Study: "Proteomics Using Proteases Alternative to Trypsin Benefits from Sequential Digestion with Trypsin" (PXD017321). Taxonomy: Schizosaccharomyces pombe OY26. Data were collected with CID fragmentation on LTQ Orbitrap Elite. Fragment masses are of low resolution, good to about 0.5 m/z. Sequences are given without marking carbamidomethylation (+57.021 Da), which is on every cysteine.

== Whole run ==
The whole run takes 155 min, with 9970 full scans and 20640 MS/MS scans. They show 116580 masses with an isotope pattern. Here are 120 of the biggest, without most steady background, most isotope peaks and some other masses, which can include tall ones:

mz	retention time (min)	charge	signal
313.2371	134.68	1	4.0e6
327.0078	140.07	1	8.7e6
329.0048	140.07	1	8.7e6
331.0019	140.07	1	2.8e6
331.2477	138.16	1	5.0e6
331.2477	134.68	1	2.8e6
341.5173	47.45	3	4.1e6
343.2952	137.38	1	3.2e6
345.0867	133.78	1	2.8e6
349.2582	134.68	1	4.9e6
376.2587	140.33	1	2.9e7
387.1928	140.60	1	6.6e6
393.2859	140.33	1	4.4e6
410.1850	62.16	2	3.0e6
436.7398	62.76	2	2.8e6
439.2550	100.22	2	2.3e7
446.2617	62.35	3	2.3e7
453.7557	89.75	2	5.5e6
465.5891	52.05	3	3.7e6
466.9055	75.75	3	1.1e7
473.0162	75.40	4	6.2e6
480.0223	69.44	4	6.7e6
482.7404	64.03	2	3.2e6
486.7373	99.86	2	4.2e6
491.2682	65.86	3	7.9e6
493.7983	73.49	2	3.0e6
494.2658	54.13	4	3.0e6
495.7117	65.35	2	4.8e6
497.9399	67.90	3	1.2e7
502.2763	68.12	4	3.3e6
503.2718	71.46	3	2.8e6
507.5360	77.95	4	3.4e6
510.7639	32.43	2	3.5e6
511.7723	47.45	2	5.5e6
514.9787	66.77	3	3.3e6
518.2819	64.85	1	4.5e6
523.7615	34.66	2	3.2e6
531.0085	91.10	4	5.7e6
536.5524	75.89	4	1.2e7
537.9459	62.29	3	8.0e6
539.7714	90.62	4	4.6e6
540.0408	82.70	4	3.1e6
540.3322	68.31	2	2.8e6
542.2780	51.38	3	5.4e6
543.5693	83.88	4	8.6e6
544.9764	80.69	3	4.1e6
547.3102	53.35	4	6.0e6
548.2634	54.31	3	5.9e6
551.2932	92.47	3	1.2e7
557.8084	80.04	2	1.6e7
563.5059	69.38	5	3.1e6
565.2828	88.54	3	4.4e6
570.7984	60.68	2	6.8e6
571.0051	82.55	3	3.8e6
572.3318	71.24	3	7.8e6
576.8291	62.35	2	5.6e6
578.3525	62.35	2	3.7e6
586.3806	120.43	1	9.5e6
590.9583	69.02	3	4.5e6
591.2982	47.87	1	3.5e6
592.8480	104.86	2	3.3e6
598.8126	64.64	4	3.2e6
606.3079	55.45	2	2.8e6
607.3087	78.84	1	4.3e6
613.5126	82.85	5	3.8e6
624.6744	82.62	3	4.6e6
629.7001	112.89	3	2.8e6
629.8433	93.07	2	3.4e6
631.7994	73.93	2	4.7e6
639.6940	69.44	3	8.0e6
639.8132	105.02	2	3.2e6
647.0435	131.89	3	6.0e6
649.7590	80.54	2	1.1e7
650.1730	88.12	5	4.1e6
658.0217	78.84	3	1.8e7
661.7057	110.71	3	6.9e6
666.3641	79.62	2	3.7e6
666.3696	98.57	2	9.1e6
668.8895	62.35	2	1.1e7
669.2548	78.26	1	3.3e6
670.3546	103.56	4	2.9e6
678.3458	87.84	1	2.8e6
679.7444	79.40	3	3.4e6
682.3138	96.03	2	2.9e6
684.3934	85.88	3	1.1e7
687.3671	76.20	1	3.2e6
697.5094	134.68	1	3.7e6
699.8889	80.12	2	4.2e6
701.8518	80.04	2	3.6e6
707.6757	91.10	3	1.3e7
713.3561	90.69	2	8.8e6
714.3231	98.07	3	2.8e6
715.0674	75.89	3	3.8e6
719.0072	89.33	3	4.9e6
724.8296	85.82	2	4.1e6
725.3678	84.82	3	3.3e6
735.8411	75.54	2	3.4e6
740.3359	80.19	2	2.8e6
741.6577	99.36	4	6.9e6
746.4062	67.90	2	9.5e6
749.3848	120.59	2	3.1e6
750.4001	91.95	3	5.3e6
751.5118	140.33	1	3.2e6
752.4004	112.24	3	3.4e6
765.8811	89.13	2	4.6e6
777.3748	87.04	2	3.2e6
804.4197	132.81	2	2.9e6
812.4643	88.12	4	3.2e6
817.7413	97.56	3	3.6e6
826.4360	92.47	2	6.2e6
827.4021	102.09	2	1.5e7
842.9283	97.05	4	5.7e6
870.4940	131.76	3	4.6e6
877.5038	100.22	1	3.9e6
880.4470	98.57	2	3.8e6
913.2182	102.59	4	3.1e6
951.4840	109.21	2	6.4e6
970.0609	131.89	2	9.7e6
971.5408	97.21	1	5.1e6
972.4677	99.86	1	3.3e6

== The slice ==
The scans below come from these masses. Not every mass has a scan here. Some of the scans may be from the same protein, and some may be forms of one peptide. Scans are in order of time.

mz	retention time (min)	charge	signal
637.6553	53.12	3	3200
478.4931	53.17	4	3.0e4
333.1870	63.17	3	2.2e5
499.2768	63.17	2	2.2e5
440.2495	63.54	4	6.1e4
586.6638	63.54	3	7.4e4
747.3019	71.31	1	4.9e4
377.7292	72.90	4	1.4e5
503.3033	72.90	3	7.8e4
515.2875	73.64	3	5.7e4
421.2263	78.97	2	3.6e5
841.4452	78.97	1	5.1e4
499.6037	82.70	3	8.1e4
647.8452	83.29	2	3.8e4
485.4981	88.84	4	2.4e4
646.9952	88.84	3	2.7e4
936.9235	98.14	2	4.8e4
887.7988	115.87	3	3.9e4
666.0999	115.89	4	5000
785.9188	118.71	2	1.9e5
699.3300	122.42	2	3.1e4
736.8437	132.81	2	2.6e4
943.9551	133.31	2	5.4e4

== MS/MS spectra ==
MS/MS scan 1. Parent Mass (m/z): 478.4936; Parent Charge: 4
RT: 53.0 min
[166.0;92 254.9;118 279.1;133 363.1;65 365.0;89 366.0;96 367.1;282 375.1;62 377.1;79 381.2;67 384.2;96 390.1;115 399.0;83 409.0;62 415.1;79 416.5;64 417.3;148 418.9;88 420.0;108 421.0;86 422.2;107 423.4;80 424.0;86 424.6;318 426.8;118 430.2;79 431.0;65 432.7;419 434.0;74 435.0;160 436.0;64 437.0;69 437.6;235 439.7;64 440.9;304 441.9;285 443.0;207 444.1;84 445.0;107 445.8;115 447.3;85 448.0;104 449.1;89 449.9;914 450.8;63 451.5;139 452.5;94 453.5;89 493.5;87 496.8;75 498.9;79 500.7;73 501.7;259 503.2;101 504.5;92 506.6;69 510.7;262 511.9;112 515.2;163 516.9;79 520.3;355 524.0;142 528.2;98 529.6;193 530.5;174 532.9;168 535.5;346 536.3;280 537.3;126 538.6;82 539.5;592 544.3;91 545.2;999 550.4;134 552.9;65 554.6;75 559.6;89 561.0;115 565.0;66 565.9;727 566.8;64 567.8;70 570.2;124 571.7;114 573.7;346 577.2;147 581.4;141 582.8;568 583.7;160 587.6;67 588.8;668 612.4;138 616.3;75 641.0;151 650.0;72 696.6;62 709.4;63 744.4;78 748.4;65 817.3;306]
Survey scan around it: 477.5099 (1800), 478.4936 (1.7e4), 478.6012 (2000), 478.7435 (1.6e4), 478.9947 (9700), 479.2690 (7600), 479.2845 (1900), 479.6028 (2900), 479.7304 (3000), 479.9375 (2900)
Explained peaks:
y1	166.0
y2	279.1
b11+++	432.7
b8++	500.7
y4	503.2
y9++ or y13+++	520.3
b9-H2O++	535.5
b9++	544.3
b14+++	545.2
y14+++	565.9
b15+++	582.8
y5	616.3
b6	744.4
b13++	748.4
b14++	817.3
Assignment: DTHNFEKKSAHLSHLF 99%

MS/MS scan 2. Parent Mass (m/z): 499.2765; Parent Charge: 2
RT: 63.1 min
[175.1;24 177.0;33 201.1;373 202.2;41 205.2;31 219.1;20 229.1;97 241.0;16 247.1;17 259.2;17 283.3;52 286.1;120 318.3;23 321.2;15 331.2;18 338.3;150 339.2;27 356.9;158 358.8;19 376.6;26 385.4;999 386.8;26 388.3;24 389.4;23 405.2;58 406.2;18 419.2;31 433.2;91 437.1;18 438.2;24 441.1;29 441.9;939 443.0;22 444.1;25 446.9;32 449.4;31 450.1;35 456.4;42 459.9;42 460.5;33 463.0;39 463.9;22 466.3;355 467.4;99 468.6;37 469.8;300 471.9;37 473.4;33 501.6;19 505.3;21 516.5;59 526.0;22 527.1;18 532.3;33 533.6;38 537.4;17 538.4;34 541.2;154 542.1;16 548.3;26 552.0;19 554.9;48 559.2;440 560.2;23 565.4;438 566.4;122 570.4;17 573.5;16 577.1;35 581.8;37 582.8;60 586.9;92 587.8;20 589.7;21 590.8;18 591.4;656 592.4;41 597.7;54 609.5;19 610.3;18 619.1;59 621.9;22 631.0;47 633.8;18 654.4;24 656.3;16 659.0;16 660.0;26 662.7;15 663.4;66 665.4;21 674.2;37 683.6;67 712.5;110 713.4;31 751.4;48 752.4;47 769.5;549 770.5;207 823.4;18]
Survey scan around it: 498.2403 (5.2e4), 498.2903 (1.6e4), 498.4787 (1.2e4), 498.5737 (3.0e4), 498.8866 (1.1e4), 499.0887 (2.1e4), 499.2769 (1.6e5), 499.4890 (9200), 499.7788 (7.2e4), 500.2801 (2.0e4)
Explained peaks:
y1	175.1
a2	201.1
b2	229.1
b3	286.1
y2	338.3
y5++	356.9
y6++	385.4
b4	433.2
y7++	441.9
y3	466.3
y3 iso1	467.4
b5	532.3
y4	565.4
y4 iso1	566.4
y5	712.5
y5 iso1	713.4
y6	769.5
y6 iso1	770.5
Assignment: DIGFVKYR 99%

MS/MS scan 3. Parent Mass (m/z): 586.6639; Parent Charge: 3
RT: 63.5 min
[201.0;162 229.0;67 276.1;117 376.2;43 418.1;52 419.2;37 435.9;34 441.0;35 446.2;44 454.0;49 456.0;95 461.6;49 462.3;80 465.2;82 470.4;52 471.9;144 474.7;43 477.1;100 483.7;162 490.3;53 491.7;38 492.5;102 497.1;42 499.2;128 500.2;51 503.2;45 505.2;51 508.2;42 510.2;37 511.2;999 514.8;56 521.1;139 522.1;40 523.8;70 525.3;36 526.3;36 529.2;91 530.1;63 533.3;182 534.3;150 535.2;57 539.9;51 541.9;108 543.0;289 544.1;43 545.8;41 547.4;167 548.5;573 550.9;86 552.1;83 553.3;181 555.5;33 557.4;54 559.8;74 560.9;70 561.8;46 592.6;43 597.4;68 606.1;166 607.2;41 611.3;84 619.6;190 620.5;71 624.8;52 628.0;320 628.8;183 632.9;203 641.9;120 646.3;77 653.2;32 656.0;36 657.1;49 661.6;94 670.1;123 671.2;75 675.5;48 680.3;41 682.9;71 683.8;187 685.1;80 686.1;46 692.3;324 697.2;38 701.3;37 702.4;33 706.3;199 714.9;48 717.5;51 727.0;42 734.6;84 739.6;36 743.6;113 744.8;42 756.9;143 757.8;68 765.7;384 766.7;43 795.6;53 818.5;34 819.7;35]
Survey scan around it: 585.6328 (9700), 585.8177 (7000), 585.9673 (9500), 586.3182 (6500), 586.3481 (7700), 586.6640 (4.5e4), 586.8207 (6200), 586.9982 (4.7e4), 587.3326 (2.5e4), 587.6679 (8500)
Explained peaks:
a2	201.0
b2	229.0
y2	276.1
b3	376.2
y4	503.2
y9++	543.0
b14+++ or a5	547.4
y14+++	548.5
y11++	628.0
y12++	692.3
y13++	765.7
Assignment: DIFQAVPSQRIARRT 99%

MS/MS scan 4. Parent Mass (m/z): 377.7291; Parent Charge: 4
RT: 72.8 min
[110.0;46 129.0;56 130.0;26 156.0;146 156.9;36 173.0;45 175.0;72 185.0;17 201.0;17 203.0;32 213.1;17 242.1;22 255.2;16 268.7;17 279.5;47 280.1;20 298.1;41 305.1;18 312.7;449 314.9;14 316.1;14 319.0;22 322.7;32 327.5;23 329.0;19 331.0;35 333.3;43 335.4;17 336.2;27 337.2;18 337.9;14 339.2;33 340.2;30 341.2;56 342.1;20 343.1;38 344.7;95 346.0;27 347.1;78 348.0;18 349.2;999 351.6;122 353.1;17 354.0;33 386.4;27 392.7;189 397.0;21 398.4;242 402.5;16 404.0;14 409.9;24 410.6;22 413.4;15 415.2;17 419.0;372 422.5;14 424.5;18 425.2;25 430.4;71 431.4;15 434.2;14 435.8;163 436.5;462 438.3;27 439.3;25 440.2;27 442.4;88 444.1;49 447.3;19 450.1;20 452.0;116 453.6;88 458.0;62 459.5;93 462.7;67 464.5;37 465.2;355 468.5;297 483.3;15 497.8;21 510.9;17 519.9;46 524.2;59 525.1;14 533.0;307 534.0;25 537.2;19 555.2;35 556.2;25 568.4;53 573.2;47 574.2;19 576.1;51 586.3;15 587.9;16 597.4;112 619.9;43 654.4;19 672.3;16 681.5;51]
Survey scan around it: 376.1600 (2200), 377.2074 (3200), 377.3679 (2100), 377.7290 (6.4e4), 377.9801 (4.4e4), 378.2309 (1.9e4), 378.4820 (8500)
Explained peaks:
y1	156.0
y8+++	312.7
y10+++	398.4
y7++	419.0
b12+++	452.0
y12+++	465.2
y8++	468.5
y9++	533.0
b5	573.2
b5 iso1	574.2
y10++	597.4
Assignment: DSLKEVLKRALVH 99%

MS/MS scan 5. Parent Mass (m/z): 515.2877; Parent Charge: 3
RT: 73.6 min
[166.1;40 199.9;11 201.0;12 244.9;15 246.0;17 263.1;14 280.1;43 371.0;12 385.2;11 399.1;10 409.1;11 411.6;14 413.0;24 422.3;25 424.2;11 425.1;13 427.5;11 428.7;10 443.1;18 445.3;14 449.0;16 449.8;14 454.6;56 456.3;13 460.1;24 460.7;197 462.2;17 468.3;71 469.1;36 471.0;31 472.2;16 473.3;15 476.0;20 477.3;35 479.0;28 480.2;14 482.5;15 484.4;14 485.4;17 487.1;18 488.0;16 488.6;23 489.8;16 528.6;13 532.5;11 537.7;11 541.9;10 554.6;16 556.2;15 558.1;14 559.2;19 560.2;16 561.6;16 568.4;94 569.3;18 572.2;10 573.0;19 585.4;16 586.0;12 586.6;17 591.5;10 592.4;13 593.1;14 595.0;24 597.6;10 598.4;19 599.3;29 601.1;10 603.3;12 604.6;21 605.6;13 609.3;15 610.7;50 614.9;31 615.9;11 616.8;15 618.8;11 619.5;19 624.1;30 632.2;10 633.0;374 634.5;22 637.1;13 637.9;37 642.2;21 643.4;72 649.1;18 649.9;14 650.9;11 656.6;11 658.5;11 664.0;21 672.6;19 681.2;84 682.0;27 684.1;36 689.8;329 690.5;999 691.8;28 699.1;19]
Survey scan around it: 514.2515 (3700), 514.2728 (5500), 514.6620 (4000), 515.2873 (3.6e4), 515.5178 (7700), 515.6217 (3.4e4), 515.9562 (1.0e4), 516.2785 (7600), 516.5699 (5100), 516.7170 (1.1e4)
Explained peaks:
y1	166.1
y2	280.1
b12+++	460.7
b8++	468.3
b10++	568.4
b11++	633.0
b12-H2O++ or b12-NH3++	681.2
b12++	689.8
Assignment: DKHITKVLSLENF 95%

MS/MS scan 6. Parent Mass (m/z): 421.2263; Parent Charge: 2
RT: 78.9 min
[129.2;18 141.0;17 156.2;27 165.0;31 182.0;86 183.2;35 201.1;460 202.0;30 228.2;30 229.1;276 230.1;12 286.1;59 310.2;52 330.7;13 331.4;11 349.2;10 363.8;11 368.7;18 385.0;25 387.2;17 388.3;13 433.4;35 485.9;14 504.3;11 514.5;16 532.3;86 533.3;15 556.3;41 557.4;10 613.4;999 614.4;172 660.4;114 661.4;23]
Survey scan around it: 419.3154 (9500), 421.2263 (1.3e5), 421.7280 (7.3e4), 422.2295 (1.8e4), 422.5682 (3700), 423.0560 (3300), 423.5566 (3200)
Against scan 2, this peptide measures about 156.10 Da lighter. Shared peaks include scan 2's b2, b3 and b5. Moved by the same mass: that scan's y2 to 182.0 (y1 here), y3 to 310.2 (y2 here), y5 to 556.3 (y4 here), y6 to 613.4 (y5 here).
Explained peaks:
y1	182.0
a2	201.1
b2	229.1
b3	286.1
y2	310.2
b5	532.3
b5 iso1	533.3
y4	556.3
y4 iso1	557.4
y5	613.4
y5 iso1	614.4
b6	660.4
b6 iso1	661.4
Assignment: DIGFVKY 99%

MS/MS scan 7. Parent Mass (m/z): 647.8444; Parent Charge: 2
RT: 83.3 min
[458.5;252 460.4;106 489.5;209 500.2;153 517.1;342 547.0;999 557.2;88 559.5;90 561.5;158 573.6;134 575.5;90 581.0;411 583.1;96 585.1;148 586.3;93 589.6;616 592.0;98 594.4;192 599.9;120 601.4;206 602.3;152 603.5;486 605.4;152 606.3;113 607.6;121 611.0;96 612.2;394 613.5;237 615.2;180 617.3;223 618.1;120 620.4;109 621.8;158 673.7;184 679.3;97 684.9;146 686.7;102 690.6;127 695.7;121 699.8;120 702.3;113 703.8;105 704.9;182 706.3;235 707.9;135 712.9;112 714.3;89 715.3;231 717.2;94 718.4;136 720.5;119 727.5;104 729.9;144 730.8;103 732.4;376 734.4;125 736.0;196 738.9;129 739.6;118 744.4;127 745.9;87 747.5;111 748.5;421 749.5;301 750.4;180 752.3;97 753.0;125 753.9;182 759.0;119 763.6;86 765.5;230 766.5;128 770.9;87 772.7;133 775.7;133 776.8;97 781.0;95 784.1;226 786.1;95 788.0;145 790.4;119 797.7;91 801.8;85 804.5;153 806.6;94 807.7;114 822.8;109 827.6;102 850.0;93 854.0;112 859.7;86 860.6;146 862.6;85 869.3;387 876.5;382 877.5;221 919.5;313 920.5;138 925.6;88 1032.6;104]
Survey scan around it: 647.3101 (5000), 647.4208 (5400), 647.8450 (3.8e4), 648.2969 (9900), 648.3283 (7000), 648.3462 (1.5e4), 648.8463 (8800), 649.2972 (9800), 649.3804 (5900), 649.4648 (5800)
Explained peaks:
b4	500.2
b9++ or y5	547.0
b5	601.4
b10++	603.5
b6	748.5
b7	876.5
b7 iso1	877.5
Assignment: [+42.0106]-MIGRTFKTDIA 99%

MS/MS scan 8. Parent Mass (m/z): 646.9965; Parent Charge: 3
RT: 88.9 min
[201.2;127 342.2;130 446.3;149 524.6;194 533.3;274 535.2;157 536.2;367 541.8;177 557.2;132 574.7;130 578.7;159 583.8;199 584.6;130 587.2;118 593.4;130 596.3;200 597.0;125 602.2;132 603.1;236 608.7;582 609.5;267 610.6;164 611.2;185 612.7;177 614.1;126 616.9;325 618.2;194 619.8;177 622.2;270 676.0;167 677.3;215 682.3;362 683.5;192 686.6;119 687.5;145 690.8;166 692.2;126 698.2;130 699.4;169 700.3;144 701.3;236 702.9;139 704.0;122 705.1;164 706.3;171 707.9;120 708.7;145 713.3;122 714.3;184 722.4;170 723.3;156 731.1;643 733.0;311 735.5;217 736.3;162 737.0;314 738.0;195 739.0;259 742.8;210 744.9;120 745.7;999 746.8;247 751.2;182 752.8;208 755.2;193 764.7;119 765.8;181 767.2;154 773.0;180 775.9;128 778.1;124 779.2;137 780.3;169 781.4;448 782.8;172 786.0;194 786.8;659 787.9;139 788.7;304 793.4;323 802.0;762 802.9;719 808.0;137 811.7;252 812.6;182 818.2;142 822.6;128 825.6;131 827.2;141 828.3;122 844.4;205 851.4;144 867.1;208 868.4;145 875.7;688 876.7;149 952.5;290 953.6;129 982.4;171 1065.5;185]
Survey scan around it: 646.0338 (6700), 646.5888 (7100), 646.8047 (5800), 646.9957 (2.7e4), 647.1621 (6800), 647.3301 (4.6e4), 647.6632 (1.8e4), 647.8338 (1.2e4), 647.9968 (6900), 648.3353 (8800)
Explained peaks:
b5	535.2
y9++	536.2
y5	587.2
y16+++	608.7
b6	682.3
b6 iso1	683.5
y12++	702.9
b13++	745.7
b7	781.4
b14++	802.0
y7	844.4
b8	868.4
b15++	875.7
b9	982.4
Assignment: DGYKAFVSNLKEHIFNG 99%

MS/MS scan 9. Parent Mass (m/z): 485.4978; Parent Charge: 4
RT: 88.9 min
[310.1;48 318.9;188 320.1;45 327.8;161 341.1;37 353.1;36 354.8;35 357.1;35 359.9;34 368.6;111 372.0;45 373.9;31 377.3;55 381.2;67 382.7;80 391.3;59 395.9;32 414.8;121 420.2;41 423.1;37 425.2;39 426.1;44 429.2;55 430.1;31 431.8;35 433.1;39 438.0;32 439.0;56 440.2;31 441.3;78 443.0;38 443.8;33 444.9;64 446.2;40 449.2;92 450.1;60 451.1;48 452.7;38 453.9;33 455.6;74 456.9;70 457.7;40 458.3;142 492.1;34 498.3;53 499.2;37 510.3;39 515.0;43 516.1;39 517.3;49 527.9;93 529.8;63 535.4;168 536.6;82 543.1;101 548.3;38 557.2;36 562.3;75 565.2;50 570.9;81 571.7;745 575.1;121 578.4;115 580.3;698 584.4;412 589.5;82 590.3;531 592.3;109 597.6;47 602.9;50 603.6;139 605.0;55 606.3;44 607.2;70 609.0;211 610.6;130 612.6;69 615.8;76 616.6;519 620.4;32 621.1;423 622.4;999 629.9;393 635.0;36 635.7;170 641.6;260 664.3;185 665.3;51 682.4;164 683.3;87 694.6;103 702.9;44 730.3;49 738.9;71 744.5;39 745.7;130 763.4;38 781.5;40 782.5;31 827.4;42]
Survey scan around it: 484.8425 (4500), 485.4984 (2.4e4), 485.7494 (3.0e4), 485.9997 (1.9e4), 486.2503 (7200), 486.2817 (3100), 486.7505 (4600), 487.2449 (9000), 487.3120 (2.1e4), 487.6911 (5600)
Explained peaks:
y10++	580.3
b15+++	584.4
b16+++	622.4
b6-H2O	664.3
b6	682.4
b6 iso1	683.3
b13++	745.7
Assignment: DGYKAFVSNLKEHIFNG 99%

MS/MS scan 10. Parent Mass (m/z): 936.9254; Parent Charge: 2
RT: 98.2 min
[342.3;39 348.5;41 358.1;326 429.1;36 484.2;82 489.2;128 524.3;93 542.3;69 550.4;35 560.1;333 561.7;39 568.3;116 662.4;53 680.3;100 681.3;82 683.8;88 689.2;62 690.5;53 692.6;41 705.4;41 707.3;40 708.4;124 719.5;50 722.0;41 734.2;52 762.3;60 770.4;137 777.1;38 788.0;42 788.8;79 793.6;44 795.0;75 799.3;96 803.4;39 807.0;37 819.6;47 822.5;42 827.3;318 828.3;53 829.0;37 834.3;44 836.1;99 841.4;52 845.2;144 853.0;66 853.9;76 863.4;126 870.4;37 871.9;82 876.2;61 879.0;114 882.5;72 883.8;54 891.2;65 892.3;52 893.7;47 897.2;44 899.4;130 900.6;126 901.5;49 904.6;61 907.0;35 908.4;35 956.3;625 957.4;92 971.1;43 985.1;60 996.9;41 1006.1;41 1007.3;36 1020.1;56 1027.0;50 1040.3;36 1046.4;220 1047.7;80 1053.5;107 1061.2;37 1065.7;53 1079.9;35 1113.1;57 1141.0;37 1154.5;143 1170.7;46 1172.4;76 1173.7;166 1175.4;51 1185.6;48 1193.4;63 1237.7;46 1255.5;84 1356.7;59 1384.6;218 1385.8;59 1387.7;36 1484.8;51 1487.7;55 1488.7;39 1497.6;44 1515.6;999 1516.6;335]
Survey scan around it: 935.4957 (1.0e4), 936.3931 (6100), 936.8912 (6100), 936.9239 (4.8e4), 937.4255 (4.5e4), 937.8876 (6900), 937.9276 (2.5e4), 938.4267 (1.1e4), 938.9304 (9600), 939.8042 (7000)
Explained peaks:
y3	358.1
y4	489.2
b5	680.3
a6 or y13++	799.3
b6	827.3
b6 iso1	828.3
b14++	863.4
y8-H2O	899.4
b7	956.3
b7 iso1	957.4
y9	1046.4
b8	1053.5
b9	1154.5
y10-H2O	1175.4
y10	1193.4
b10	1255.5
b11	1384.6
a12	1487.7
b12-H2O	1497.6
b12	1515.6
b12 iso1	1516.6
Assignment: DCIKYFEPTTEMPLE 99%

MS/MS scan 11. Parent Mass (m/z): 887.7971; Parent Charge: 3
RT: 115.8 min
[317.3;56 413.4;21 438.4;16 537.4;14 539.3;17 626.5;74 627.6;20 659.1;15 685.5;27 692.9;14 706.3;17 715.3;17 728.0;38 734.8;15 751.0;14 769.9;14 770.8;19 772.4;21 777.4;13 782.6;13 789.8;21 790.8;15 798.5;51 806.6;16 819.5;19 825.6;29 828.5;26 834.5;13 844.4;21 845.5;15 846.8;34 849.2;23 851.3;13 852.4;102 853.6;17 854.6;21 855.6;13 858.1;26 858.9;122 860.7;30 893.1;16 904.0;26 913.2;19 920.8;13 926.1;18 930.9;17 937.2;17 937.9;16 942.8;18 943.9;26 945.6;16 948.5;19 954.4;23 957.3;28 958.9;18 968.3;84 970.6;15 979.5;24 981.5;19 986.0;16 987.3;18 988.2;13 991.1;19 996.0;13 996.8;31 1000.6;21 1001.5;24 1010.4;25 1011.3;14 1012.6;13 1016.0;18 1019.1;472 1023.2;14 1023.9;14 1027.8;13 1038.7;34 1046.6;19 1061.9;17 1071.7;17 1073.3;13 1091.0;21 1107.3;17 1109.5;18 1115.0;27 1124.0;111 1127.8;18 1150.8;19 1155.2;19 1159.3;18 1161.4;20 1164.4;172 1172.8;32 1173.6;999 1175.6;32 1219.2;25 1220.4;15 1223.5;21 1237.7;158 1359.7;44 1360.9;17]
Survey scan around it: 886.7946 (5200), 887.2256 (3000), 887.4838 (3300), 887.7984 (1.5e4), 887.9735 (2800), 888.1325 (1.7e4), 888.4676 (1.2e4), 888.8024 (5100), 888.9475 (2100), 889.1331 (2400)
Explained peaks:
y3	317.3
y6	626.5
y6 iso1	627.6
y16++	858.1
b15++	860.7
b16++	904.0
b17++	968.3
b20++	1124.0
b21-H2O++	1164.4
b10	1175.6
b12	1359.7
b12 iso1	1360.9
Assignment: DQEAYVKLVEALCAESQTPLVKVA 99%

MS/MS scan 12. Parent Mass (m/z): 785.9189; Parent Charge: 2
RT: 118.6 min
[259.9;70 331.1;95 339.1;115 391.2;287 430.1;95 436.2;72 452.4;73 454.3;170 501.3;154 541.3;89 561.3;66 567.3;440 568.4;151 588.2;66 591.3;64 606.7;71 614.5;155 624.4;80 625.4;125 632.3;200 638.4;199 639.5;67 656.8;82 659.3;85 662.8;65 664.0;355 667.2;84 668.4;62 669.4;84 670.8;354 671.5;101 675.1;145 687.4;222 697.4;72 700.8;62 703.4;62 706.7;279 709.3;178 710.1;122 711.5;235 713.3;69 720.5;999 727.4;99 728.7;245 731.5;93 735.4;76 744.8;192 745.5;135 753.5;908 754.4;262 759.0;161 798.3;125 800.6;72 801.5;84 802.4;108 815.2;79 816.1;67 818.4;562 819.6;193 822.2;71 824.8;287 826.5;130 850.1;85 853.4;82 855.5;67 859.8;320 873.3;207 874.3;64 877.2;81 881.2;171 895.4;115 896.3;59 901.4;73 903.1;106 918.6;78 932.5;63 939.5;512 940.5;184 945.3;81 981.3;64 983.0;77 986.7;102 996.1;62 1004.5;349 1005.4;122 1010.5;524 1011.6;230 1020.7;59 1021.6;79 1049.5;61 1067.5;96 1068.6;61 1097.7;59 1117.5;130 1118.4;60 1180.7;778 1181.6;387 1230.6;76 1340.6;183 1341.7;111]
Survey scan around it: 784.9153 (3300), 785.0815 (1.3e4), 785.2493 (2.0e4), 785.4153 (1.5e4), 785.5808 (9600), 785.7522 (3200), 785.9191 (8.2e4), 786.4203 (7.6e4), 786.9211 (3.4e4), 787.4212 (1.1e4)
Explained peaks:
y3	391.2
b4-H2O	436.2
b4	454.3
y5	561.3
b5	567.3
b5 iso1	568.4
b6	624.4
y6	632.3
b13++	720.5
y13++	728.7
b7-H2O	735.4
b7	753.5
b7 iso1	754.4
y7	818.4
y7 iso1	819.6
b8	939.5
b8 iso1	940.5
y9	1004.5
y9 iso1	1005.4
b9	1010.5
b9 iso1	1011.6
b10-H2O	1049.5
b10	1067.5
b10 iso1	1068.6
y10	1117.5
y10 iso1	1118.4
b11	1180.7
b11 iso1	1181.6
y11	1230.6
b12	1340.6
Assignment: DPKILGEWAGLCVL 99%

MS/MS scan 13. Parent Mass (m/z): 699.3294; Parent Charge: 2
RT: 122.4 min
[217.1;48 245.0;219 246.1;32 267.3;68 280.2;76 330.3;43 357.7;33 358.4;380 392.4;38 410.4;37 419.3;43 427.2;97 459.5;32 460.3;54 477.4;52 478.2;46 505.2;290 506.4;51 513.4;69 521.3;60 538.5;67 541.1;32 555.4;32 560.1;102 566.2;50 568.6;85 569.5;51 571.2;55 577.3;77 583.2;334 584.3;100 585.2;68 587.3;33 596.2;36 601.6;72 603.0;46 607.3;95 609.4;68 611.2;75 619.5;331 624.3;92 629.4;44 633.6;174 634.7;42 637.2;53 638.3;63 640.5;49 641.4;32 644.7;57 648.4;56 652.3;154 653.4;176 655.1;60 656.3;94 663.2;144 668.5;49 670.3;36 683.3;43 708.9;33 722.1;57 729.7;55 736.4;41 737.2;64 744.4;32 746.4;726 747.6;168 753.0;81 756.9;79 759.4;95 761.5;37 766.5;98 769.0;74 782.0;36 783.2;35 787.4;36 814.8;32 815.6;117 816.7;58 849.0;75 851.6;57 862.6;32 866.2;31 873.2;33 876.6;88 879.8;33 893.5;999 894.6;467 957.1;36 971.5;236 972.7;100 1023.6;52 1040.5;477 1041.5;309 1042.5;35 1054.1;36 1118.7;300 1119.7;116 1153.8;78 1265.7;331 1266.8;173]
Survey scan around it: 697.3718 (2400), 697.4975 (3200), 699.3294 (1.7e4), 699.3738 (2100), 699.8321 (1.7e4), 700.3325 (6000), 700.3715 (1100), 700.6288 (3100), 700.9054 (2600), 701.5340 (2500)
Explained peaks:
a2	217.1
b2	245.0
y2	280.2
a3	330.3
b3	358.4
y3	427.2
b4	505.2
b4 iso1	506.4
b8++	560.1
y4	583.2
y4 iso1	584.3
a5 or b9-H2O++	624.3
b5	652.3
y5	746.4
y5 iso1	747.6
b6	815.6
b6 iso1	816.7
y6	893.5
y6 iso1	894.6
b7	971.5
b7 iso1	972.7
y7-NH3	1023.6
y7	1040.5
y7 iso1	1041.5
b8	1118.7
b8 iso1	1119.7
b9	1265.7
b9 iso1	1266.8
Assignment: DELFFYRFFN 99%

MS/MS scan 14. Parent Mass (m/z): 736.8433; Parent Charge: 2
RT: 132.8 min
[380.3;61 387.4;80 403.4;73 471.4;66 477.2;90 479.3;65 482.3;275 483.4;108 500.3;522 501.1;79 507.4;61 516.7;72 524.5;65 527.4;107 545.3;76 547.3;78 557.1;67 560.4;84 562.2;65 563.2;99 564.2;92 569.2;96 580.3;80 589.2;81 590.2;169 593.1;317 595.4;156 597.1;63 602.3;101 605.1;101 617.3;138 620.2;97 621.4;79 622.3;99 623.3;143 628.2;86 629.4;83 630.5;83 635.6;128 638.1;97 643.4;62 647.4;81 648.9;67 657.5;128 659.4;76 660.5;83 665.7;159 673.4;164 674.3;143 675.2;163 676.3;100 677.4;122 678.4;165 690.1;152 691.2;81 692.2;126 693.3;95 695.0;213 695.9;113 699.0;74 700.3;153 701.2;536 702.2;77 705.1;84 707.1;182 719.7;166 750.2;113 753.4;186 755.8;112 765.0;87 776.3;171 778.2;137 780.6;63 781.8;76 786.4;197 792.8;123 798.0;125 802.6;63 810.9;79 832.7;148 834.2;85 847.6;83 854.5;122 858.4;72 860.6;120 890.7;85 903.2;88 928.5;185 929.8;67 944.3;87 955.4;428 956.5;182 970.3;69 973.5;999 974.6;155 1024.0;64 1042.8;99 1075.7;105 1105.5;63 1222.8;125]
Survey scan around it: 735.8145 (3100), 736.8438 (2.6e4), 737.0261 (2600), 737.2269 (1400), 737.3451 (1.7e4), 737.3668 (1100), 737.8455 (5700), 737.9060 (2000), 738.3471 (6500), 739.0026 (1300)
Explained peaks:
y3-H2O	380.3
b4	387.4
b5-H2O	482.3
b5-H2O iso1	483.4
b5	500.3
b5 iso1	501.1
y4	545.3
y7-H2O	858.4
b9	928.5
y8	973.5
y8 iso1	974.6
b10	1075.7
b11	1222.8
Assignment: DTLGLPEAMFFMT 99%

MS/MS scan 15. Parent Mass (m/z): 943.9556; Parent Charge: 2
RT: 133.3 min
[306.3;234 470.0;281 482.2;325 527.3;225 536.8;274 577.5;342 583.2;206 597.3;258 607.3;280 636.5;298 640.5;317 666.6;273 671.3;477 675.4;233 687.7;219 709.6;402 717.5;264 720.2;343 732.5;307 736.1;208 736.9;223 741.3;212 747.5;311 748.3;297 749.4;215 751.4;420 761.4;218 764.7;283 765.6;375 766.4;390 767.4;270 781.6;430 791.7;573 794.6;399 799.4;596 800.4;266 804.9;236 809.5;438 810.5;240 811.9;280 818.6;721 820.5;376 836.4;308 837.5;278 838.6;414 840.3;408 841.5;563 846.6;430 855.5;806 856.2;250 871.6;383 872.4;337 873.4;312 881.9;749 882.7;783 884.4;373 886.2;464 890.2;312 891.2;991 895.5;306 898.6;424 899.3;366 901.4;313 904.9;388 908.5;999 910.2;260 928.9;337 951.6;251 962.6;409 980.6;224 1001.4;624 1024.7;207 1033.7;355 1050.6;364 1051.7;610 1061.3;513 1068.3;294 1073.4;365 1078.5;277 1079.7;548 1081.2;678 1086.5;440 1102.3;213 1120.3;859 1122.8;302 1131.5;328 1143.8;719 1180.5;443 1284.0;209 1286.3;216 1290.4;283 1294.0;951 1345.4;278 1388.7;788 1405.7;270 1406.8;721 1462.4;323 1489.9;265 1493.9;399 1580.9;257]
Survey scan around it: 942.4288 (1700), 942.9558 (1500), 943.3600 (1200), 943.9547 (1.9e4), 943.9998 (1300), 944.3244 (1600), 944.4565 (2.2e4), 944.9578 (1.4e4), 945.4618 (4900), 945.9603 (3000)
Explained peaks:
y5	482.2
b7	766.4
y8	809.5
y8 iso1	810.5
y10	1050.6
b10	1078.5
b13	1405.7
Assignment: DYGEDSVALQTLLSSFAA 60% or something unlisted 40%

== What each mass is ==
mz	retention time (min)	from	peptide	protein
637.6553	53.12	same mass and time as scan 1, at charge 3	DTHNFEKKSAHLSHLF	SPCC1020.07
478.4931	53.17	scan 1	DTHNFEKKSAHLSHLF	SPCC1020.07
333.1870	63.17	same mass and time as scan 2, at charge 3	DIGFVKYR	rps29
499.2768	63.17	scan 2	DIGFVKYR	rps29
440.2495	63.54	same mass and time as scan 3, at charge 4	DIFQAVPSQRIARRT	trp3
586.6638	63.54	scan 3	DIFQAVPSQRIARRT	trp3
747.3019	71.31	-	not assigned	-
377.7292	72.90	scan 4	DSLKEVLKRALVH	rps1202
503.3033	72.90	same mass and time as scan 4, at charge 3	DSLKEVLKRALVH	rps1202
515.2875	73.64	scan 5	DKHITKVLSLENF	SPCC1020.07
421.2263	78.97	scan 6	DIGFVKY	rps29
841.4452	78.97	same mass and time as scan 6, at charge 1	DIGFVKY	rps29
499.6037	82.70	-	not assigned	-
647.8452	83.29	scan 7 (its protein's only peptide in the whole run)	[+42.0106]-MIGRTFKTDIA	SPAC25B8.09 (rests on one peptide)
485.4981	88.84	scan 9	DGYKAFVSNLKEHIFNG	trp3
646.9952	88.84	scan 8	DGYKAFVSNLKEHIFNG	trp3
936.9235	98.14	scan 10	DCIKYFEPTTEMPLE	trp3
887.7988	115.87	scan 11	DQEAYVKLVEALCAESQTPLVKVA	rps1202
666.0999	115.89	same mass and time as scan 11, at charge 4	DQEAYVKLVEALCAESQTPLVKVA	rps1202
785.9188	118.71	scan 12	DPKILGEWAGLCVL	rps1202
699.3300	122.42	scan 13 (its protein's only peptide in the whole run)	DELFFYRFFN	SPAC4F10.09c (rests on one peptide)
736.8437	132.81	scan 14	DTLGLPEAMFFMT	trp3
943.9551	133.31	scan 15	DYGEDSVALQTLLSSFAA (uncertain)	rps1202, if the peptide is right

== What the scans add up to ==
- Scans 1 and 5: 2 peptides of Putative uncharacterized hydrolase C1020.07 (SPCC1020.07, O59760). These scans cover residues 112-127 and 219-231 of its 236 residues.
- Scans 2 and 6: 2 peptides of Small ribosomal subunit protein uS14 (rps29, O74329). These scans cover residues 49-56 of its 56 residues.
- Scans 3, 8, 9, 10 and 14: 4 peptides of Probable anthranilate synthase component 1 (trp3, O94582). These scans cover residues 115-142 and 213-244 of its 489 residues.
- Scans 4, 11 and 12: 3 peptides of Small ribosomal subunit protein eS12B (rps1202, O74322). These scans cover residues 34-46 and 75-112 of its 148 residues. Scan 15 may belong here too.